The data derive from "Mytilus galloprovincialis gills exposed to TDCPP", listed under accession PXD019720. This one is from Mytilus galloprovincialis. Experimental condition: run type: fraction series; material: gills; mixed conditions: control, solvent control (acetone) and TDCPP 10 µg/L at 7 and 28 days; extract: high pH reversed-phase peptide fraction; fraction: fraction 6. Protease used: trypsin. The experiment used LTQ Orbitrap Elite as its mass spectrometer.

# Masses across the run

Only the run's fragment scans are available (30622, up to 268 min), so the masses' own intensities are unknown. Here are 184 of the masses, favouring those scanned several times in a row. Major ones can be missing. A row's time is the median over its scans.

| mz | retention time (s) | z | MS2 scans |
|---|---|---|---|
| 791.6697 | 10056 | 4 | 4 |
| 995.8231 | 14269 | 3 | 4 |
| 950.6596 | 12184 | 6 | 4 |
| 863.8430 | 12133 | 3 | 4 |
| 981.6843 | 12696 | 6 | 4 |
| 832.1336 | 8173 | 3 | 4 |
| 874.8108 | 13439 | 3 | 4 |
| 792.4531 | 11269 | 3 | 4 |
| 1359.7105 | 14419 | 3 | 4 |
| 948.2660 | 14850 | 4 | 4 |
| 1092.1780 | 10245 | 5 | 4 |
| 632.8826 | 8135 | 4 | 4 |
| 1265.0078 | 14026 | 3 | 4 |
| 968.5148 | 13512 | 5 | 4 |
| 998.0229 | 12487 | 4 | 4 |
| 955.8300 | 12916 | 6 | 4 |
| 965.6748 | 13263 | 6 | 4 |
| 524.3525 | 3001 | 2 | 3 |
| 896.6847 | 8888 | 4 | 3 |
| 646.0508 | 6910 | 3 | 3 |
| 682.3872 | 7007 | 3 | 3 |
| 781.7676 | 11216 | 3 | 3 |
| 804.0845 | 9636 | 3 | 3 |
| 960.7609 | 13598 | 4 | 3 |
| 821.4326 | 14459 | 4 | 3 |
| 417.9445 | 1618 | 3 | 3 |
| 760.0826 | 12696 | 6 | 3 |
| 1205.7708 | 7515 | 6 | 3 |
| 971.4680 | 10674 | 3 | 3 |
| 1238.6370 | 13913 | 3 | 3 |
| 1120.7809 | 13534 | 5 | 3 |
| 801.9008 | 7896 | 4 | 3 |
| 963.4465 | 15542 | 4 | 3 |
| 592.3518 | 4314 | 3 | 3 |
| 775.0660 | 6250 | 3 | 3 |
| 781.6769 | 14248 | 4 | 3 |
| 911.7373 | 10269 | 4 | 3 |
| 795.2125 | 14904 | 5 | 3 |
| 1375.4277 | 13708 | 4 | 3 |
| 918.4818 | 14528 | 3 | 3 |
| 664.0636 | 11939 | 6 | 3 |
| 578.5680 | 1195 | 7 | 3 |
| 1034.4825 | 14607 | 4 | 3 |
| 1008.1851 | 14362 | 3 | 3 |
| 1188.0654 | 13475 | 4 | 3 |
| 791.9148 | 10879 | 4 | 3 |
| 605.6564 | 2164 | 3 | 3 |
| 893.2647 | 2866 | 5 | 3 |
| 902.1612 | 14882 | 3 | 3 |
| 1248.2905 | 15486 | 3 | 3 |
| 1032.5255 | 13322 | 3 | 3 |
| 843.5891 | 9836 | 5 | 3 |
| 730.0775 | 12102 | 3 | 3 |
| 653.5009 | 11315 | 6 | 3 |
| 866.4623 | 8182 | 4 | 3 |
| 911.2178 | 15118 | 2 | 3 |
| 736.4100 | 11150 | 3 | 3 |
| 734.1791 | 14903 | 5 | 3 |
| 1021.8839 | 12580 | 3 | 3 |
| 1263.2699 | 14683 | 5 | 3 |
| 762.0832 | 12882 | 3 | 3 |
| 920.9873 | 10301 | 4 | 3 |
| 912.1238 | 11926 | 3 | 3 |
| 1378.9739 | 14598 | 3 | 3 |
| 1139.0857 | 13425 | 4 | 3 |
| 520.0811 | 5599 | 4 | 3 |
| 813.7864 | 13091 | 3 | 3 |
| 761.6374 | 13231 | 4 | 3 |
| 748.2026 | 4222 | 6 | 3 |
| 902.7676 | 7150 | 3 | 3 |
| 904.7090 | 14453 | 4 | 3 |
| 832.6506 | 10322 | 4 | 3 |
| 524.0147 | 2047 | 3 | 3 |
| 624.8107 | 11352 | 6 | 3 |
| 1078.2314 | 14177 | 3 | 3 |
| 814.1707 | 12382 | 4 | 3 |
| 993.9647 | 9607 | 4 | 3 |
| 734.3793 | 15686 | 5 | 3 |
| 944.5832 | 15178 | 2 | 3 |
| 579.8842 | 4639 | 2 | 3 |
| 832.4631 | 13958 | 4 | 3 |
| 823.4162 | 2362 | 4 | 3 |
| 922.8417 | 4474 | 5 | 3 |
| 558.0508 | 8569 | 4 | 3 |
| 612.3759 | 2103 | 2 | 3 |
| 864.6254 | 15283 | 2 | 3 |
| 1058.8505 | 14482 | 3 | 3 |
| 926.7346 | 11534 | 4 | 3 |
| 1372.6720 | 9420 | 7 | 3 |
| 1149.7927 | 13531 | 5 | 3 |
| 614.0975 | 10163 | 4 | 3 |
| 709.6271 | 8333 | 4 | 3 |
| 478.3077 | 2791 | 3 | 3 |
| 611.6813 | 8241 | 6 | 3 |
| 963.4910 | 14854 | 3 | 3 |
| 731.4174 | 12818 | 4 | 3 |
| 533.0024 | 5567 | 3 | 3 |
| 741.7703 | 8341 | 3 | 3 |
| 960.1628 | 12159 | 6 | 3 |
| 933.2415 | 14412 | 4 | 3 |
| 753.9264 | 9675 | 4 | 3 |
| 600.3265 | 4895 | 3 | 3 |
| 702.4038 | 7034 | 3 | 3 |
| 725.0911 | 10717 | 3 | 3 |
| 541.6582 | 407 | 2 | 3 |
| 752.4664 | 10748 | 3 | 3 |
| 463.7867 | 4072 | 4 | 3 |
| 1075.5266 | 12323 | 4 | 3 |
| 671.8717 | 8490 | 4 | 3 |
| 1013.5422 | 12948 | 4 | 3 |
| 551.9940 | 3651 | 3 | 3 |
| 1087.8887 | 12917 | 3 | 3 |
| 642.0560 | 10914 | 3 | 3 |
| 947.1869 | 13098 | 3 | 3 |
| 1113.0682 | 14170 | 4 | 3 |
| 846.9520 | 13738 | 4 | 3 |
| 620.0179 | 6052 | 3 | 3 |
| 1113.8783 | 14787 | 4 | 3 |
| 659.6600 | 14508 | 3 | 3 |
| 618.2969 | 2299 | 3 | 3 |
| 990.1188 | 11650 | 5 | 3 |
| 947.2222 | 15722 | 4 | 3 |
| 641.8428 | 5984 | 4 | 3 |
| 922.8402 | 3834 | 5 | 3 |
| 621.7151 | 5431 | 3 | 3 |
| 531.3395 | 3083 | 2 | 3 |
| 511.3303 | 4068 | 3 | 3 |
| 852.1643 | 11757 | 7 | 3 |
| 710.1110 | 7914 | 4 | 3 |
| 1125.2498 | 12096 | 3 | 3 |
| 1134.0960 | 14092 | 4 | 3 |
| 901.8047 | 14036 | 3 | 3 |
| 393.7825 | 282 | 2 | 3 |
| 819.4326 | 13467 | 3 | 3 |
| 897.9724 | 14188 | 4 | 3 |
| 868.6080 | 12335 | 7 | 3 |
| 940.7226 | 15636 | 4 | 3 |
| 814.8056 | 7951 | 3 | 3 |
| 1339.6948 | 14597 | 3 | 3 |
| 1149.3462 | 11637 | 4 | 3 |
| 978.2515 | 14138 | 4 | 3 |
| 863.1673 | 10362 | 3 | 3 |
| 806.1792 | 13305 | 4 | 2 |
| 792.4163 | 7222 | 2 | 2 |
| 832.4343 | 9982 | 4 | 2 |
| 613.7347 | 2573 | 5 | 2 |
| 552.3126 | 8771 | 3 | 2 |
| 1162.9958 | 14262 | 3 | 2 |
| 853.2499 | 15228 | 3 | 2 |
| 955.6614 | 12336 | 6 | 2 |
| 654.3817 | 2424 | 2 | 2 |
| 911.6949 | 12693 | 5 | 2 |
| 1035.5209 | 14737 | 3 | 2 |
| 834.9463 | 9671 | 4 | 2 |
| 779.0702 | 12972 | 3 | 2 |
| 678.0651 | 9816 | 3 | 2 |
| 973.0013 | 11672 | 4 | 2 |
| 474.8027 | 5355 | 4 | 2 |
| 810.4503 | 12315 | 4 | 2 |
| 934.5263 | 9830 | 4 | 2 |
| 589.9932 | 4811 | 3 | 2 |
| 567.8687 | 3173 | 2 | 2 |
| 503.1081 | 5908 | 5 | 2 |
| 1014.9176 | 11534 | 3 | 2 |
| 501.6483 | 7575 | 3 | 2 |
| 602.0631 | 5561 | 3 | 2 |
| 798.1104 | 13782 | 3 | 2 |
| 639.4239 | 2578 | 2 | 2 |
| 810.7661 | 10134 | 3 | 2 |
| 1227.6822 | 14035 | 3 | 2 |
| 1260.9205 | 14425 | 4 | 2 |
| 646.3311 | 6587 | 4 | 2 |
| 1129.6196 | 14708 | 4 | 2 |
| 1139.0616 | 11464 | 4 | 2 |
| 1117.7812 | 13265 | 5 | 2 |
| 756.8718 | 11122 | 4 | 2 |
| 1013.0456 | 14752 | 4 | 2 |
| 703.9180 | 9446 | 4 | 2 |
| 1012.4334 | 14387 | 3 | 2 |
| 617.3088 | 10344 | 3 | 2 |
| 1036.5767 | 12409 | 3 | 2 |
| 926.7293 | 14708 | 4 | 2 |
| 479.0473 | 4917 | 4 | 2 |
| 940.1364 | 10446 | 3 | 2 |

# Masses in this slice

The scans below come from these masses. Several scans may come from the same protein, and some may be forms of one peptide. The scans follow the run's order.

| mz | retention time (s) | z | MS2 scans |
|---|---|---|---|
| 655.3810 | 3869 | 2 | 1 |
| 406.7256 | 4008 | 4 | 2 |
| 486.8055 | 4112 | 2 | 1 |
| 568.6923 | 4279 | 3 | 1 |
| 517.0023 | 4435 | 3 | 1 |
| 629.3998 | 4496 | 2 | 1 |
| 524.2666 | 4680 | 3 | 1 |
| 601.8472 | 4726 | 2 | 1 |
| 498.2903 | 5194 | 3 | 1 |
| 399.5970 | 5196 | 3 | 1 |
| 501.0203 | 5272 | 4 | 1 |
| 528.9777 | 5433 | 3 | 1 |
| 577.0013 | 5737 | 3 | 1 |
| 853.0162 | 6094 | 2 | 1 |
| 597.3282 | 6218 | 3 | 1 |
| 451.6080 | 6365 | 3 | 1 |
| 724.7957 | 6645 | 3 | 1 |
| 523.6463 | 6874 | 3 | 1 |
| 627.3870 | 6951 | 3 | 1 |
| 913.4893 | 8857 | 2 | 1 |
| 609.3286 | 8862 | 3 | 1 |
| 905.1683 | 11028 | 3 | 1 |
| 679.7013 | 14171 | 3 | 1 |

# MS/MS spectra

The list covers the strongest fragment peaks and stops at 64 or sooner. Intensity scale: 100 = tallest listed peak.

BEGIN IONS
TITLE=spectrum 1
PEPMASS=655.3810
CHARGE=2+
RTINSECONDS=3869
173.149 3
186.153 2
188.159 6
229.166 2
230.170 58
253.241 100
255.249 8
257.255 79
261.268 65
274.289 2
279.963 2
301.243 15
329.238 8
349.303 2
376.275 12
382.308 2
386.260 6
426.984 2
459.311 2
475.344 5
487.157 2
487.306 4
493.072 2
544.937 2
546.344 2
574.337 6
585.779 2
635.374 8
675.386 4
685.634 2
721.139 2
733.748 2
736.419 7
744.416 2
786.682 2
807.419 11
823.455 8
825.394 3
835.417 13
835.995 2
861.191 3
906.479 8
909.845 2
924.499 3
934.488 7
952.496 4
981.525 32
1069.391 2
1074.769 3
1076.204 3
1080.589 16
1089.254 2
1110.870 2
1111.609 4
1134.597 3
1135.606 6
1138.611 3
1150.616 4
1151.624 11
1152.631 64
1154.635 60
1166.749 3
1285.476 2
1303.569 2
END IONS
Best hit: (tmt)-VGSTC(cam)TVK(tmt)
Confidence in the match: 55%
Other candidates: (tmt)-VGSTTC(cam)VK(tmt) (30%); (tmt)-VGTSC(cam)TVK(tmt) (5%)
Annotated peaks (first sequence):
230.170,intact tag
301.243,a1
329.238,b1
376.275,y1
386.260,b2
475.344,y2
546.344,a4
574.337,b4
736.419,y4
807.419,a6
835.417,b6
906.479,y6-H2O
924.499,y6
934.488,b7
981.525,y7

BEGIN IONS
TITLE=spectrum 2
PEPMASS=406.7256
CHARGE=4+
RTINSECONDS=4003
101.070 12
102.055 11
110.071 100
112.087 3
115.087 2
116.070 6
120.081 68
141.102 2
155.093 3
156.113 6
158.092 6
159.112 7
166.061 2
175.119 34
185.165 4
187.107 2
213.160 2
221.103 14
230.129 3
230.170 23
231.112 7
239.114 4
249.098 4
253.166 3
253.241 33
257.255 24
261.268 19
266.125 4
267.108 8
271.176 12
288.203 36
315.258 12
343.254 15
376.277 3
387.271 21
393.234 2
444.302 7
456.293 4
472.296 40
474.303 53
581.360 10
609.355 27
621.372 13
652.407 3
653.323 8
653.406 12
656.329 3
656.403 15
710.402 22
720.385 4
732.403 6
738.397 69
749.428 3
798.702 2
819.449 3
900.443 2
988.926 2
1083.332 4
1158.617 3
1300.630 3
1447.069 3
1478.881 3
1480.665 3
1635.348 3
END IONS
Best hit: (tmt)-IEHEHQFSVIR
Confidence in the match: 99%
Other candidates: none
Annotated peaks:
101.070,immonium Q
102.055,immonium E
110.071,immonium H
112.087,immonium R-NH3
120.081,immonium F
158.092,y1-NH3
159.112,int SV-CO
175.119,y1
185.165,int VI-CO
187.107,int SV
213.160,int VI
230.170,intact tag
239.114,int EH-CO
249.098,int EH-H2O
266.125,int HQ
267.108,int EH
271.176,y2-NH3
288.203,y2
315.258,a1
343.254,b1
387.271,y3
444.302,a2
456.293,y4-H2O
472.296,b2
474.303,y4
581.360,a3
609.355,b3
621.372,y5
710.402,a4
720.385,b4-H2O
732.403,y6-NH3
738.397,b4
749.428,y6

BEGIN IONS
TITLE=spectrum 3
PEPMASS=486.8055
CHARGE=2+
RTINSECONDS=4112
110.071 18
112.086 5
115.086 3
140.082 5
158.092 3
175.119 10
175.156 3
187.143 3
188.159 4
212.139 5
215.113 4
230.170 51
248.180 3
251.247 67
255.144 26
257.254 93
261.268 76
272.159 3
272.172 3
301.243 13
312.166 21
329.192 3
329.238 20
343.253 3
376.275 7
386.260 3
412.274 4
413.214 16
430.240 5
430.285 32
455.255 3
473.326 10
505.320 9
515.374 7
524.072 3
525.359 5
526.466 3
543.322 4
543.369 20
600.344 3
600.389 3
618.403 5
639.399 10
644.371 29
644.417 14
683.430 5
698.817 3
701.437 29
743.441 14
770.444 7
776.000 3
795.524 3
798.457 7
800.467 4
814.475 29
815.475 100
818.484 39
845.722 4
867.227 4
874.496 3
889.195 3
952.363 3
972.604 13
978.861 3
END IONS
Best hit: (tmt)-VTITGPR
Confidence in the match: 90%
Other candidates: none
Annotated peaks:
112.086,immonium R-NH3
158.092,y1-NH3
175.119,y1
230.170,intact tag
255.144,y2-NH3
272.159,int ITG
272.172,y2
301.243,a1
312.166,y3-NH3
329.192,y3
329.238,b1
412.274,b2-H2O
413.214,y4-NH3
430.240,y4
430.285,b2
515.374,a3
525.359,b3-H2O
543.322,y5
543.369,b3
644.371,y6
644.417,b4
683.430,b5-H2O
701.437,b5
972.604,parent

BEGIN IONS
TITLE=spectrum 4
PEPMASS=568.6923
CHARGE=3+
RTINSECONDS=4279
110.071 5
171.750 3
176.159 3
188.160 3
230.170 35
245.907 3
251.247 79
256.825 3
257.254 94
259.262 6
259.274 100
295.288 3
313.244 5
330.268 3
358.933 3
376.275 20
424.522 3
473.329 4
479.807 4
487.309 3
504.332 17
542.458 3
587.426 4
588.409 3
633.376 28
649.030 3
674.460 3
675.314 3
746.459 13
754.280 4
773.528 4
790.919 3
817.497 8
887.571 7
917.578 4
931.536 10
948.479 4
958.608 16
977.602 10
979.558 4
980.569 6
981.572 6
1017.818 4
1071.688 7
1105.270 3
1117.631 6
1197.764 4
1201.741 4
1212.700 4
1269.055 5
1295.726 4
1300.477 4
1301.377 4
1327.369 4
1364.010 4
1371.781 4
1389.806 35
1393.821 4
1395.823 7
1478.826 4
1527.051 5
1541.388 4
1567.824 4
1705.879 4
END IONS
Best hit: (tmt)-K(tmt)SVNAIEQK(tmt)
Confidence in the match: 99%
Other candidates: none
Annotated peaks:
230.170,intact tag
376.275,y1
479.807,b5^2
487.309,y2-NH3
504.332,y2
587.426,b1
633.376,y3
674.460,b2
746.459,y4
773.528,b3
817.497,y5
887.571,b4
931.536,y6
958.608,b5
1071.688,b6
1117.631,y8

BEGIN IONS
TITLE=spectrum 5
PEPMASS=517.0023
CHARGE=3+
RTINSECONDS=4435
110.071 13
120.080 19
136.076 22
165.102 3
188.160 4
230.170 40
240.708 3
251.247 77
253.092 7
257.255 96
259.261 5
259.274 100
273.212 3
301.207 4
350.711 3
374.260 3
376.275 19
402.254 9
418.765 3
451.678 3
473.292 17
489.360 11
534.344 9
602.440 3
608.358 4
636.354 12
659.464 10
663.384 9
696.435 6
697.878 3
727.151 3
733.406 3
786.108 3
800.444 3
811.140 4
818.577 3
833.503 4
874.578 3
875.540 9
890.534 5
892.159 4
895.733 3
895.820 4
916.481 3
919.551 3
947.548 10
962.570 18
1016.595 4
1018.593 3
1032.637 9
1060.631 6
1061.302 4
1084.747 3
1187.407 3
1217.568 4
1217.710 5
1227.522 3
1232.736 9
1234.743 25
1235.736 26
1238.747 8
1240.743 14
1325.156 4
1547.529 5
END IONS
Best hit: (tmt)-K(tmt)SSEGILK(tmt)
Confidence in the match: 90%
Other candidates: none
Annotated peaks:
230.170,intact tag
376.275,y1
489.360,y2
602.440,y3
659.464,y4
875.540,y6
890.534,b4
947.548,b5
962.570,y7
1032.637,a6
1060.631,b6

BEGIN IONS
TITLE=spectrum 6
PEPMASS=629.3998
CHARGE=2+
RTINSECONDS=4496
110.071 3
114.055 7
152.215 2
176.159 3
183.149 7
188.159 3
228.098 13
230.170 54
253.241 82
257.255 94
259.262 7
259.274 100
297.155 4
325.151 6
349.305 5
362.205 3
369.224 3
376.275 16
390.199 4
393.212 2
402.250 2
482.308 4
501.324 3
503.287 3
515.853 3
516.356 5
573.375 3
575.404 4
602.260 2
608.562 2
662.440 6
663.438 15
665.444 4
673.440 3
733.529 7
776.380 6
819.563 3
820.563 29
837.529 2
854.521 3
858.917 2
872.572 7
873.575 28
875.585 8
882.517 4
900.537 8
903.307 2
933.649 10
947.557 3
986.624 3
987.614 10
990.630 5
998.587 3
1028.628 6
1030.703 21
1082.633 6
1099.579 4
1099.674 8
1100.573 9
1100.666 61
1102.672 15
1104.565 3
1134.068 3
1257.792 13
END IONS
Best hit: (ac)-ANPISK(tmt)K(tmt)
Confidence in the match: 99%
Other candidates: none
Annotated peaks:
114.055,b1
228.098,b2
230.170,intact tag
297.155,a3
325.151,b3
376.275,y1
515.853,y5^2
733.529,y2
820.563,y3
882.517,b6
933.649,y4
1030.703,y5
1257.792,parent

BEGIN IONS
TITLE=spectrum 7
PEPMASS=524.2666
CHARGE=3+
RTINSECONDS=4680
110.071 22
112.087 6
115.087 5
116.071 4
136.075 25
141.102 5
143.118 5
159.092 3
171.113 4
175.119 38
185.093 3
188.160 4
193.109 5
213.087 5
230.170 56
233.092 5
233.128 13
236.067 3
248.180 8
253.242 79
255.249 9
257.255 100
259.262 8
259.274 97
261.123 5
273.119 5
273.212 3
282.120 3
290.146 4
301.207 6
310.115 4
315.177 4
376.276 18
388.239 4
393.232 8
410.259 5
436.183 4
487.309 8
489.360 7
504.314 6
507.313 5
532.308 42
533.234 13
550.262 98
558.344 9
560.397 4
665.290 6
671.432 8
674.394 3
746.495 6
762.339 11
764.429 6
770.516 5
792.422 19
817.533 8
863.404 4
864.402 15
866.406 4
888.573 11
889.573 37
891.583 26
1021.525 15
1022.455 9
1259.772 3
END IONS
Best hit: (tmt)-YRPYPDPYDR
Confidence in the match: 99%
Other candidates: none
Annotated peaks:
112.087,immonium R-NH3
136.075,immonium Y
175.119,y1
230.170,intact tag
273.119,y2-NH3
290.146,y2
393.232,b1
436.183,y3-NH3
532.308,b2-NH3
533.234,y4-NH3
550.262,y4
665.290,y5
762.339,y6
792.422,b4-NH3
1021.525,b6
1022.455,y8

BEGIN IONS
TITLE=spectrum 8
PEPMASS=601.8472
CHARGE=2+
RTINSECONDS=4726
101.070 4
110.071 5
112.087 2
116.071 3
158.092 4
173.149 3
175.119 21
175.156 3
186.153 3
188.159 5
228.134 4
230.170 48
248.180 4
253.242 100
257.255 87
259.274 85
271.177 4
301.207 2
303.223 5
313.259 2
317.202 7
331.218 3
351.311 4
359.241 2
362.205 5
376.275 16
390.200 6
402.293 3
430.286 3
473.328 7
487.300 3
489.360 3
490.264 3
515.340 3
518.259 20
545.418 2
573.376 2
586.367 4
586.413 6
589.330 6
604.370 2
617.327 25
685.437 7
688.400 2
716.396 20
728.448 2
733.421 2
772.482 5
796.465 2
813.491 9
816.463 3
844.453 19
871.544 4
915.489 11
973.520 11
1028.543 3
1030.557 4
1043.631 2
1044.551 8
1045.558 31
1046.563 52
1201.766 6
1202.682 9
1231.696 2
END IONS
Best hit: (tmt)-C(cam)QVVQALR
Confidence in the match: 99%
Other candidates: none
Annotated peaks:
101.070,immonium Q
112.087,immonium R-NH3
158.092,y1-NH3
175.119,y1
230.170,intact tag
271.177,y2-NH3
359.241,y3
362.205,a1
390.200,b1
487.300,y4
490.264,a2
518.259,b2
586.367,y5
589.330,a3
617.327,b3
685.437,y6
688.400,a4
716.396,b4
796.465,y7-NH3
813.491,y7
816.463,a5
844.453,b5
915.489,b6
1202.682,parent

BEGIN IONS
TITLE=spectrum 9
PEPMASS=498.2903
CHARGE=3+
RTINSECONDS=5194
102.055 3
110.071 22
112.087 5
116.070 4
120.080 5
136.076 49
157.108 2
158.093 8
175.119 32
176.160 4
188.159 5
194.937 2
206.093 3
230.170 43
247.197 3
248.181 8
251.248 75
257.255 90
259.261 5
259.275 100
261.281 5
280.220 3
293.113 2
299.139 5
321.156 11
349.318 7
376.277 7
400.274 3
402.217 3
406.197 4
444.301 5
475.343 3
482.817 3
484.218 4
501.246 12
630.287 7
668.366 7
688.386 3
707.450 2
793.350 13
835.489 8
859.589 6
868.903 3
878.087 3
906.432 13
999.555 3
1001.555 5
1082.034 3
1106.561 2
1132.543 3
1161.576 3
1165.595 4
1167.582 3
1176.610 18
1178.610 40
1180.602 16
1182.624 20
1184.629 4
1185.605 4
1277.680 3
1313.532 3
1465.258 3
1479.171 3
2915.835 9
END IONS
Best hit: (tmt)-K(tmt)LYEYYR
Confidence in the match: 98%
Other candidates: none
Annotated peaks:
102.055,immonium E
112.087,immonium R-NH3
136.076,immonium Y
157.108,y1-H2O
158.093,y1-NH3
175.119,y1
230.170,intact tag
321.156,y2-NH3
484.218,y3-NH3
501.246,y3
630.287,y4
793.350,y5
906.432,y6

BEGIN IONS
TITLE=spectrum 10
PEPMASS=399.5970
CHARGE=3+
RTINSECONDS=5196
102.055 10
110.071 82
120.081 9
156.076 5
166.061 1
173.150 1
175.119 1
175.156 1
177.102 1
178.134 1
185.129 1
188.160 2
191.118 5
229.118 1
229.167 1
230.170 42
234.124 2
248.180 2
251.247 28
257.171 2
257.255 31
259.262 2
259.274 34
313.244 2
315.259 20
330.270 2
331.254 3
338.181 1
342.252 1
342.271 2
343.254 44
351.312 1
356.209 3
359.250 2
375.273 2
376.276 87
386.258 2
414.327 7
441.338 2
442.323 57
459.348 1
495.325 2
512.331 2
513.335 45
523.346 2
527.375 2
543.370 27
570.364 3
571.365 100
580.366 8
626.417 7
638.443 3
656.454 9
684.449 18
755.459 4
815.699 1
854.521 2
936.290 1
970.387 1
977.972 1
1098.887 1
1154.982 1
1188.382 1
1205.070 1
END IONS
Best hit: (tmt)-IVPANPK(tmt)
Confidence in the match: 75%
Other candidates: none
Annotated peaks:
230.170,intact tag
315.259,a1
343.254,b1
359.250,y1-NH3
376.276,y1
414.327,a2
442.323,b2
755.459,y5

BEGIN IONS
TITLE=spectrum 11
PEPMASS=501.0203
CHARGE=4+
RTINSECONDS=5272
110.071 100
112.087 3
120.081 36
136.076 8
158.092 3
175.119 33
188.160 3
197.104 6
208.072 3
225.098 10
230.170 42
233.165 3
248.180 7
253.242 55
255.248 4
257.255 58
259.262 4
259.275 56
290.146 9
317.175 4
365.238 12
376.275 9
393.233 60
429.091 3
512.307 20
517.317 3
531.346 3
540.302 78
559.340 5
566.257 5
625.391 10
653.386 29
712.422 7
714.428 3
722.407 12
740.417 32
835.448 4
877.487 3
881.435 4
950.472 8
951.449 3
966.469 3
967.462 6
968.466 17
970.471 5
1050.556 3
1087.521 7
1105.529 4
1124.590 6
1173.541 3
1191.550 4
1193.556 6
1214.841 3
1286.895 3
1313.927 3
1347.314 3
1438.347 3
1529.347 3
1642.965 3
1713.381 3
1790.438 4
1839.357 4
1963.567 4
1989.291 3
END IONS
Best hit: (tmt)-YFISHSNK(tmt)FEDR
Confidence in the match: 99%
Other candidates: none
Annotated peaks:
110.071,immonium H
112.087,immonium R-NH3
120.081,immonium F
136.076,immonium Y
158.092,y1-NH3
175.119,y1
197.104,int SH-CO
225.098,int SH
230.170,intact tag
290.146,y2
365.238,a1
393.233,b1
512.307,a2
540.302,b2
559.340,int SNK(tmt)
566.257,y4
625.391,a3
653.386,b3
712.422,a4
722.407,b4-H2O
740.417,b4
1124.590,y7

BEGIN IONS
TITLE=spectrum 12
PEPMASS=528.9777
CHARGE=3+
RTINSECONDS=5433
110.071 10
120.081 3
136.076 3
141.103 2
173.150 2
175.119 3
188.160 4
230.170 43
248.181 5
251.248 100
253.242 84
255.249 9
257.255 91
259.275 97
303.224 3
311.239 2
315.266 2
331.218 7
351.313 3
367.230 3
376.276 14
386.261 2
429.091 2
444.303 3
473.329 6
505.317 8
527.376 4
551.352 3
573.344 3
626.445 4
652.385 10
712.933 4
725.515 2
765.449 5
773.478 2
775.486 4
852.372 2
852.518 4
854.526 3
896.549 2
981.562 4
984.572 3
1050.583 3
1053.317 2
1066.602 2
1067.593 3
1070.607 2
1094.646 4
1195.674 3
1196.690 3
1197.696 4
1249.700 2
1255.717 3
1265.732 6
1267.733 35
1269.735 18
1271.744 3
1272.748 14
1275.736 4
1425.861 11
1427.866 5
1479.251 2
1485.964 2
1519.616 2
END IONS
Best hit: (tmt)-HLAVDISM(ox)PK(tmt)
Confidence in the match: 90%
Other candidates: none
Annotated peaks:
110.071,immonium H
230.170,intact tag
367.230,b1
376.276,y1
473.329,y2
551.352,b3
765.449,b5

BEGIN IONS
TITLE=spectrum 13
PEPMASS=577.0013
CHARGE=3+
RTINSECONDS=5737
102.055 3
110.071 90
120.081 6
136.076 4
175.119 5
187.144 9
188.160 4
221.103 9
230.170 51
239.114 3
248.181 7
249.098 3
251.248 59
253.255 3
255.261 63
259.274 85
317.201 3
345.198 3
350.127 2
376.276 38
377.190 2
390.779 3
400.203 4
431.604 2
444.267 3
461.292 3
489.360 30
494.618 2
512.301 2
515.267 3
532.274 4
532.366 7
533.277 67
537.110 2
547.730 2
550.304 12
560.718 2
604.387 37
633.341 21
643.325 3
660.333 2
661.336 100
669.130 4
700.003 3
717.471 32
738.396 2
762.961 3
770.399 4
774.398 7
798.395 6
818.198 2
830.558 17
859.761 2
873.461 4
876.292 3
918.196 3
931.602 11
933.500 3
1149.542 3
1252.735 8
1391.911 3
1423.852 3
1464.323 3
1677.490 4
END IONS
Best hit: (tmt)-STDQHTIIDIK(tmt)
Confidence in the match: 99%
Other candidates: none
Annotated peaks:
110.071,immonium H
221.103,int HT-H2O
230.170,intact tag
239.114,int HT
317.201,b1
376.276,y1
489.360,y2
515.267,b3-H2O
533.277,b3
604.387,y3
633.341,a4
643.325,b4-H2O
661.336,b4
717.471,y4
770.399,a5
798.395,b5
830.558,y5
931.602,y6

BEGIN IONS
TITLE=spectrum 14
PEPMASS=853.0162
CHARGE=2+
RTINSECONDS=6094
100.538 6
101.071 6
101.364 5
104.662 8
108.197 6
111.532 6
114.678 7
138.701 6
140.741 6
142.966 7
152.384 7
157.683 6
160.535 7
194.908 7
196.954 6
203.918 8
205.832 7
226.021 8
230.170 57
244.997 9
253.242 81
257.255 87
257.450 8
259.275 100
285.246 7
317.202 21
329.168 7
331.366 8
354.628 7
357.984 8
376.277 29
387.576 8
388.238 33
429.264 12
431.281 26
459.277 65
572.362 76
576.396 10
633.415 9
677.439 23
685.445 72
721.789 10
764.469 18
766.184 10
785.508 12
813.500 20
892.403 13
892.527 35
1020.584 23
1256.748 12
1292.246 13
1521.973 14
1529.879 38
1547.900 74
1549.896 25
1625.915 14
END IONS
Best hit: (tmt)-SAALIQQSTTVK(tmt)
Confidence in the match: 99%
Other candidates: none
Annotated peaks:
101.071,immonium Q
230.170,intact tag
317.202,b1
376.277,y1
388.238,b2
431.281,a3
459.277,b3
572.362,b4
576.396,y3
677.439,y4
685.445,b5
764.469,y5
785.508,a6
813.500,b6
892.527,y6
1020.584,y7

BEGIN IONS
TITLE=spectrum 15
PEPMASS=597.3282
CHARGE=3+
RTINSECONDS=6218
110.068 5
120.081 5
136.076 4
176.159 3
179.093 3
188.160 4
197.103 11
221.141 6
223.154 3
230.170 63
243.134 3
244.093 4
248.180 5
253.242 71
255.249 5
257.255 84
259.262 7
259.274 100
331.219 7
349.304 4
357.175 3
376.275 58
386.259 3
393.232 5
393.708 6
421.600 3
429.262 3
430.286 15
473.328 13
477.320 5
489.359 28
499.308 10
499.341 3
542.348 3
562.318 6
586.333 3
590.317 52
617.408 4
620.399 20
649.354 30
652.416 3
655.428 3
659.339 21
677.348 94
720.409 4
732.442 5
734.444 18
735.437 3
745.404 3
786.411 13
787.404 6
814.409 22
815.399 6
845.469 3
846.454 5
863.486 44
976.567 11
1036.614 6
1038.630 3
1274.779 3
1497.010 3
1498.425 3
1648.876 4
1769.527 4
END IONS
Best hit: (tmt)-TVC(cam)SHIENMIK(tmt)
Confidence in the match: 99%
Other candidates: none
Annotated peaks:
230.170,intact tag
243.134,int IE
244.093,int EN
331.219,b1
357.175,int IEN
376.275,y1
430.286,b2
489.359,y2
562.318,a3
590.317,b3
620.399,y3
649.354,a4
659.339,b4-H2O
677.348,b4
734.444,y4
786.411,a5
814.409,b5
845.469,y5-H2O
846.454,y5-NH3
863.486,y5
976.567,y6

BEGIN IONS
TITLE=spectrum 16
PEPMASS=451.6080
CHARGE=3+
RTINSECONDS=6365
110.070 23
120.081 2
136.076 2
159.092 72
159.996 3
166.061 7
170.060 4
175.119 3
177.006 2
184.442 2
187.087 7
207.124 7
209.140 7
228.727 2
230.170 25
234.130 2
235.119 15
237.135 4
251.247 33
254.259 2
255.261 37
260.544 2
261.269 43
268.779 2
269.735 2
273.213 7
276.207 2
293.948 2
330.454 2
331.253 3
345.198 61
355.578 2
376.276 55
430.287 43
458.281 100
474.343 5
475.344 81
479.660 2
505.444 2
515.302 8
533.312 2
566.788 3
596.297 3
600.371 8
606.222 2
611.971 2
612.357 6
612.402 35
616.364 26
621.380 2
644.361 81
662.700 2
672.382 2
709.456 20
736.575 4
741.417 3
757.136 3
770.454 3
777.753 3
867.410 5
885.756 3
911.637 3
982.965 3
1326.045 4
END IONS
Best hit: (tmt)-DIWPHVK(tmt)
Confidence in the match: 99%
Other candidates: none
Annotated peaks:
110.070,immonium H
159.092,immonium W
207.124,int PH-CO
209.140,int HV-CO
230.170,intact tag
235.119,int PH
237.135,int HV
345.198,b1
376.276,y1
430.287,a2
458.281,b2
475.344,y2
612.402,y3
616.364,a3
644.361,b3
709.456,y4
741.417,b4

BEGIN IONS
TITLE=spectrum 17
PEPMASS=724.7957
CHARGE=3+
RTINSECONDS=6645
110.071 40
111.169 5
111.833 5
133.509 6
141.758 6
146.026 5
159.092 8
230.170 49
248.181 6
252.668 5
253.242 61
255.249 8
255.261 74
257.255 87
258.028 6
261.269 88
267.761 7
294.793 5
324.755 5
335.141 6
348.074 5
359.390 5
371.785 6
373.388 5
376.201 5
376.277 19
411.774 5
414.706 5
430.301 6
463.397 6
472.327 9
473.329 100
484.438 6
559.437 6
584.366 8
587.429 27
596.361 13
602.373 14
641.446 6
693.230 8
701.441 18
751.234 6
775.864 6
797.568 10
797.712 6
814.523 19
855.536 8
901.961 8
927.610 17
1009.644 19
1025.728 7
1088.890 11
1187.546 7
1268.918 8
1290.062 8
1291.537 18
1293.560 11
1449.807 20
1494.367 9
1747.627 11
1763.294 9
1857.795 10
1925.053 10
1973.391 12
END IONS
Best hit: (tmt)-K(tmt)PLPDHVIIVEPK(tmt)
Confidence in the match: 99%
Other candidates: none
Annotated peaks:
110.071,immonium H
230.170,intact tag
376.277,y1
473.329,y2
559.437,a1
584.366,y3-H2O
587.429,b1
602.373,y3
701.441,y4
797.568,b3
814.523,y5
927.610,y6
1009.644,b5

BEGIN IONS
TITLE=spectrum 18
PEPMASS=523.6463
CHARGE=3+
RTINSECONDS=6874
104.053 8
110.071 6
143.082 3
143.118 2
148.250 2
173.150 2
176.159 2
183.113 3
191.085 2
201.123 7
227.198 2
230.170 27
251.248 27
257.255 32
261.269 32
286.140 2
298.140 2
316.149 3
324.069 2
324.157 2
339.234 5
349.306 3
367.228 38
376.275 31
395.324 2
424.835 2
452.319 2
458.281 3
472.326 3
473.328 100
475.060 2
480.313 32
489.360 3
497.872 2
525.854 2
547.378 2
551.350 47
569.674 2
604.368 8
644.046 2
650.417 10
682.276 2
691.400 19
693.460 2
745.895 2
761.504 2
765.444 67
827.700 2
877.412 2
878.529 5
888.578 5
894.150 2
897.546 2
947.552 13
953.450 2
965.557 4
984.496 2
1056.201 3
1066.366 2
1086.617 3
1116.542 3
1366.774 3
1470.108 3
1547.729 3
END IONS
Against scan 12, this peptide measures about 15.99 Da lighter. Shared peaks include scan 12's b1, b3, b5, y1 and y2.
Best hit: (tmt)-HLAVDISMPK(tmt)
Confidence in the match: 99%
Other candidates: none
Annotated peaks:
104.053,immonium M
110.071,immonium H
183.113,int IS-H2O
201.123,int IS
230.170,intact tag
286.140,int AVD
298.140,int DIS-H2O
316.149,int DIS
339.234,a1
367.228,b1
376.275,y1
452.319,a2
473.328,y2
480.313,b2
551.350,b3
604.368,y3
650.417,b4
691.400,y4
765.444,b5
878.529,b6
947.552,b7-H2O
965.557,b7

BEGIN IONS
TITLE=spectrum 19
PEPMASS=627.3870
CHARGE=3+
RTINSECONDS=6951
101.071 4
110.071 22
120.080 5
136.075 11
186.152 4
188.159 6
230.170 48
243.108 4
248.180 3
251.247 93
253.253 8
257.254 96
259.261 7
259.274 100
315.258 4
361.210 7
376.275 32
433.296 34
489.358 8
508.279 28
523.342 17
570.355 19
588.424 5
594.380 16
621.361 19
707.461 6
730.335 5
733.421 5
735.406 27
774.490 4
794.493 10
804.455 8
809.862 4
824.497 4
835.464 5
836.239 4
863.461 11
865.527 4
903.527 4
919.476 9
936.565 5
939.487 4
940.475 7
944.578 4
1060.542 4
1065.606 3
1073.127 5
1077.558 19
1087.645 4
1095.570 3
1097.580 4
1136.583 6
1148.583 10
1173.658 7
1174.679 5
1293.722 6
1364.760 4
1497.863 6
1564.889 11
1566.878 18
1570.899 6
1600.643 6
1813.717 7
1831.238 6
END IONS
Best hit: (tmt)-K(tmt)EVEAASLAFK(tmt)
Confidence in the match: 90%
Other candidates: none
Annotated peaks:
120.080,immonium F
230.170,intact tag
376.275,y1
523.342,y2
594.380,y3
707.461,y4
794.493,y5
865.527,y6
936.565,y7
944.578,b4
1065.606,y8
1293.722,y10
Apparently also in the isolation window: (tmt)-MFINQVDAYHGK(tmt), charge 3, m/z 627.67; its peaks: y2 433.296, b2 508.279, y3 570.355, b3 621.361, y4 733.421, b4 735.406, y5 804.455, b5 863.461, y6 919.476, b7 1077.558

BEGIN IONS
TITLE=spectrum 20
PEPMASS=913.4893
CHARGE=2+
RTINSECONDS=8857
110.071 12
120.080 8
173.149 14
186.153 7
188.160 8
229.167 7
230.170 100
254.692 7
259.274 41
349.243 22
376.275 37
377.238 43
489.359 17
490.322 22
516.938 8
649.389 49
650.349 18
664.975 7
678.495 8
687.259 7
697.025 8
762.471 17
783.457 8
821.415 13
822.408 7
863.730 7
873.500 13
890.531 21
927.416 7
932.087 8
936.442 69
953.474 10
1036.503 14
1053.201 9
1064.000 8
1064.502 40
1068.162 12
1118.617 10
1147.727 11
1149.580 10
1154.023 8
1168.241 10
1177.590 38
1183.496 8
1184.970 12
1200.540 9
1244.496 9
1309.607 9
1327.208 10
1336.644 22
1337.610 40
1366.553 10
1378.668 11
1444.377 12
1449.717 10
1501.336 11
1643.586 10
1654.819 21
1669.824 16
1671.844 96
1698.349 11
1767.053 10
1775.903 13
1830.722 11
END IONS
Best hit: (tmt)-FLC(cam)GNDQLC(cam)IK(tmt)
Confidence in the match: 99%
Other candidates: none
Annotated peaks:
120.080,immonium F
230.170,intact tag
349.243,a1
376.275,y1
377.238,b1
489.359,y2
490.322,b2
649.389,y3
650.349,b3
762.471,y4
821.415,b5
873.500,y5-NH3
890.531,y5
936.442,b6
1036.503,a7
1064.502,b7
1177.590,b8
1336.644,y9
1337.610,b9

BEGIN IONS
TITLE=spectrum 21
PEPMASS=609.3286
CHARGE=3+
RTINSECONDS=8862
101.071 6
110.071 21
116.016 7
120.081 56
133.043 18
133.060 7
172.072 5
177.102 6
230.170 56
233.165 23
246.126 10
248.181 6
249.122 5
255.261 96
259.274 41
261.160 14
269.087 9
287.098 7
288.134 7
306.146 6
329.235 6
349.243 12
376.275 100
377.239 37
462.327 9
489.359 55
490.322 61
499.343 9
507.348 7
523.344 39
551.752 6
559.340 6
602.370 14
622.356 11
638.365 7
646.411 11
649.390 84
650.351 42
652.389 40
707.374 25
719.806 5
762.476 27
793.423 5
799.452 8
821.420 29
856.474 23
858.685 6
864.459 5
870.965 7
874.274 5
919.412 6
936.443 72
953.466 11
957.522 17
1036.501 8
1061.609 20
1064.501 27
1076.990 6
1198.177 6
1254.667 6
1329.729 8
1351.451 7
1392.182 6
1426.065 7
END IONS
Same neutral mass as scan 20, at another charge and at about the same time. The peaks in common include that scan's b3, b5, b6, b7, y1, y2, y3 and y4.
Best hit: (tmt)-FLC(cam)GNDQLC(cam)IK(tmt)
Confidence in the match: 99%
Other candidates: none
Annotated peaks:
101.071,immonium Q
120.081,immonium F
133.043,immonium C(cam)
172.072,int GN
230.170,intact tag
287.098,int GND
349.243,a1
376.275,y1
377.239,b1
462.327,a2
489.359,y2
490.322,b2
622.356,a3
649.390,y3
650.351,b3
707.374,b4
762.476,y4
793.423,a5
821.420,b5
919.412,b6-NH3
936.443,b6
1036.501,a7
1064.501,b7

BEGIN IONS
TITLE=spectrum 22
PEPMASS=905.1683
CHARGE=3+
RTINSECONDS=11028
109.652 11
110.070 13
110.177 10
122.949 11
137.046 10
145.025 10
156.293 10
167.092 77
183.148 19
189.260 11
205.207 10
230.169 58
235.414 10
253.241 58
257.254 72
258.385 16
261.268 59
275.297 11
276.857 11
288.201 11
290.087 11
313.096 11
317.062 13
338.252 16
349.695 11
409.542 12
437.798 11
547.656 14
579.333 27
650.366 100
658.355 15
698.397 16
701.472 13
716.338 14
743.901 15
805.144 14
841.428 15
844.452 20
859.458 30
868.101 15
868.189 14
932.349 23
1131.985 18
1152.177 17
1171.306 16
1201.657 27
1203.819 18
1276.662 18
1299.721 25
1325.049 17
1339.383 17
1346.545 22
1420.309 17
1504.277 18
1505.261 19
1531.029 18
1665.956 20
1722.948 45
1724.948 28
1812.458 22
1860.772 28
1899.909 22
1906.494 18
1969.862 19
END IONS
Best hit: (tmt)-SVYAH(cam)FPINVVLLDNGTAVEIR
Confidence in the match: 40%
Other candidates: none
Annotated peaks:
110.070,immonium H
230.169,intact tag
288.201,y2
579.333,b3
650.366,b4
658.355,b9^2
844.452,b5
859.458,y8
1201.657,b8
1299.721,y12
1722.948,y16

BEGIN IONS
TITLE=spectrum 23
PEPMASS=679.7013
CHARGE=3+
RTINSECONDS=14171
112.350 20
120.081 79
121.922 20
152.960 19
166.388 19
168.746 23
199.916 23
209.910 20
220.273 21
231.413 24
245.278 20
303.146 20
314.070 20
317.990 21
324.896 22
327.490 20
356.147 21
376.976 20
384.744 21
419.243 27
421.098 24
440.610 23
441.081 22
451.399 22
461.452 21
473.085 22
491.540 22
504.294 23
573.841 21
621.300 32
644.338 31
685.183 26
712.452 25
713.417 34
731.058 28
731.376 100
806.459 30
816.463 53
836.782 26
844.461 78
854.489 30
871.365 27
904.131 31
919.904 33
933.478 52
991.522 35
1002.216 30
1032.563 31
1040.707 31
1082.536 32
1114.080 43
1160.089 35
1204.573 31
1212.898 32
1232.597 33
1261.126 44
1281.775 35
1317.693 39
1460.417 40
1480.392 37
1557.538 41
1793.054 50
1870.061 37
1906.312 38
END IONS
Best hit: (tmt)-VDEASLFLLQASDMLR
Confidence in the match: 90%
Other candidates: none
Annotated peaks:
120.081,immonium F
419.243,y3
621.300,y5
644.338,b4
731.376,b5
816.463,a6
844.461,b6
933.478,y8
991.522,b7

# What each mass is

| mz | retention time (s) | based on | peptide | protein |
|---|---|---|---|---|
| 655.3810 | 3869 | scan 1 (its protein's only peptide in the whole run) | (tmt)-VGSTC(cam)TVK(tmt) (uncertain) | B box-type domain-containing protein (A0A8B6D830), if the peptide is right (rests on one peptide) |
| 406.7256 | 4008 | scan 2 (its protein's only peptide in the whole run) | (tmt)-IEHEHQFSVIR | P-type Ca(2+) transporter (A0A8B6GRE3) (rests on one peptide) |
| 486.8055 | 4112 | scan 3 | (tmt)-VTITGPR | Large ribosomal subunit protein uL6 (A0A8B6D5A0) |
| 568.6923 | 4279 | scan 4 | (tmt)-K(tmt)SVNAIEQK(tmt) | Vinculin (A0A8B6BJ49) |
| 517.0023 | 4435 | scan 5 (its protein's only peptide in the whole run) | (tmt)-K(tmt)SSEGILK(tmt) | non-specific serine/threonine protein kinase (A0A8B6HD03) (rests on one peptide) |
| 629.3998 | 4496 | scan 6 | (ac)-ANPISK(tmt)K(tmt) | 40S ribosomal protein S3 (A0A8B6DCE2) |
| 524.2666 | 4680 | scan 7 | (tmt)-YRPYPDPYDR | RNA-binding protein 4 (A0A8B6F942) |
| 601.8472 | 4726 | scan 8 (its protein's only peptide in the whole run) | (tmt)-C(cam)QVVQALR | lysozyme (I6QSK6) (rests on one peptide) |
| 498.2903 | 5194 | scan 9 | (tmt)-K(tmt)LYEYYR | Spectrin beta (A0A8B6ERW8) |
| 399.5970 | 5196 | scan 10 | (tmt)-IVPANPK(tmt) (uncertain) | B box-type domain-containing protein (A0A8B6E6Y8), if the peptide is right |
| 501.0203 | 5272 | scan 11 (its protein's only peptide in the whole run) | (tmt)-YFISHSNK(tmt)FEDR | TIR domain-containing protein (A0A8B6DY63) (rests on one peptide) |
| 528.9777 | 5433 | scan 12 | (tmt)-HLAVDISM(ox)PK(tmt) | Large ribosomal subunit protein uL6 (A0A8B6D5A0) |
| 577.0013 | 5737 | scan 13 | (tmt)-STDQHTIIDIK(tmt) | B box-type domain-containing protein (A0A8B6E6Y8) |
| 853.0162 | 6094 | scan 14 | (tmt)-SAALIQQSTTVK(tmt) | Large ribosomal subunit protein uL6 (A0A8B6D5A0) |
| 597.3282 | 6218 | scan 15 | (tmt)-TVC(cam)SHIENMIK(tmt) | Large ribosomal subunit protein uL6 (A0A8B6D5A0) |
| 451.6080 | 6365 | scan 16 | (tmt)-DIWPHVK(tmt) | Glucosidase 2 subunit beta (A0A8B6BHJ8) |
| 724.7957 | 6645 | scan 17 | (tmt)-K(tmt)PLPDHVIIVEPK(tmt) | 40S ribosomal protein S3 (A0A8B6DCE2) |
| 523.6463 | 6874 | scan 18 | (tmt)-HLAVDISMPK(tmt) | Large ribosomal subunit protein uL6 (A0A8B6D5A0) |
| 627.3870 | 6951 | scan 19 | (tmt)-K(tmt)EVEAASLAFK(tmt) | Glucosidase 2 subunit beta (A0A8B6BHJ8) |
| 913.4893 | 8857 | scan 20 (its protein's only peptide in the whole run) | (tmt)-FLC(cam)GNDQLC(cam)IK(tmt) | Uncharacterized protein (A0A8B6GH04) (rests on one peptide) |
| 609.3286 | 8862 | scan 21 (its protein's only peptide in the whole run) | (tmt)-FLC(cam)GNDQLC(cam)IK(tmt) | Uncharacterized protein (A0A8B6GH04) (rests on one peptide) |
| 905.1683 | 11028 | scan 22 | (tmt)-SVYAH(cam)FPINVVLLDNGTAVEIR (only a guess) | Large ribosomal subunit protein uL6 (A0A8B6D5A0), if the peptide is right |
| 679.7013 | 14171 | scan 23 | (tmt)-VDEASLFLLQASDMLR | Vinculin (A0A8B6BJ49) |

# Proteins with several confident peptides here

- Scans 3, 12, 14, 15 and 18: 4 peptides of Large ribosomal subunit protein uL6 (MGAL_10B005528, A0A8B6D5A0). These scans cover residues 58-64, 73-82, 103-113 and 187-198 of its 218 residues. Scan 22 may belong here too.
- Scans 4 and 23: 2 peptides of Vinculin (MGAL_10B058989, A0A8B6BJ49). These scans cover residues 80-95 and 266-274 of its 972 residues.
- Scans 6 and 17: 2 peptides of 40S ribosomal protein S3 (MGAL_10B073729, A0A8B6DCE2). These scans cover residues 2-8 and 204-216 of its 243 residues.
- Scans 16 and 19: 2 peptides of Glucosidase 2 subunit beta (MGAL_10B008376, A0A8B6BHJ8). These scans cover residues 218-228 and 280-286 of its 559 residues.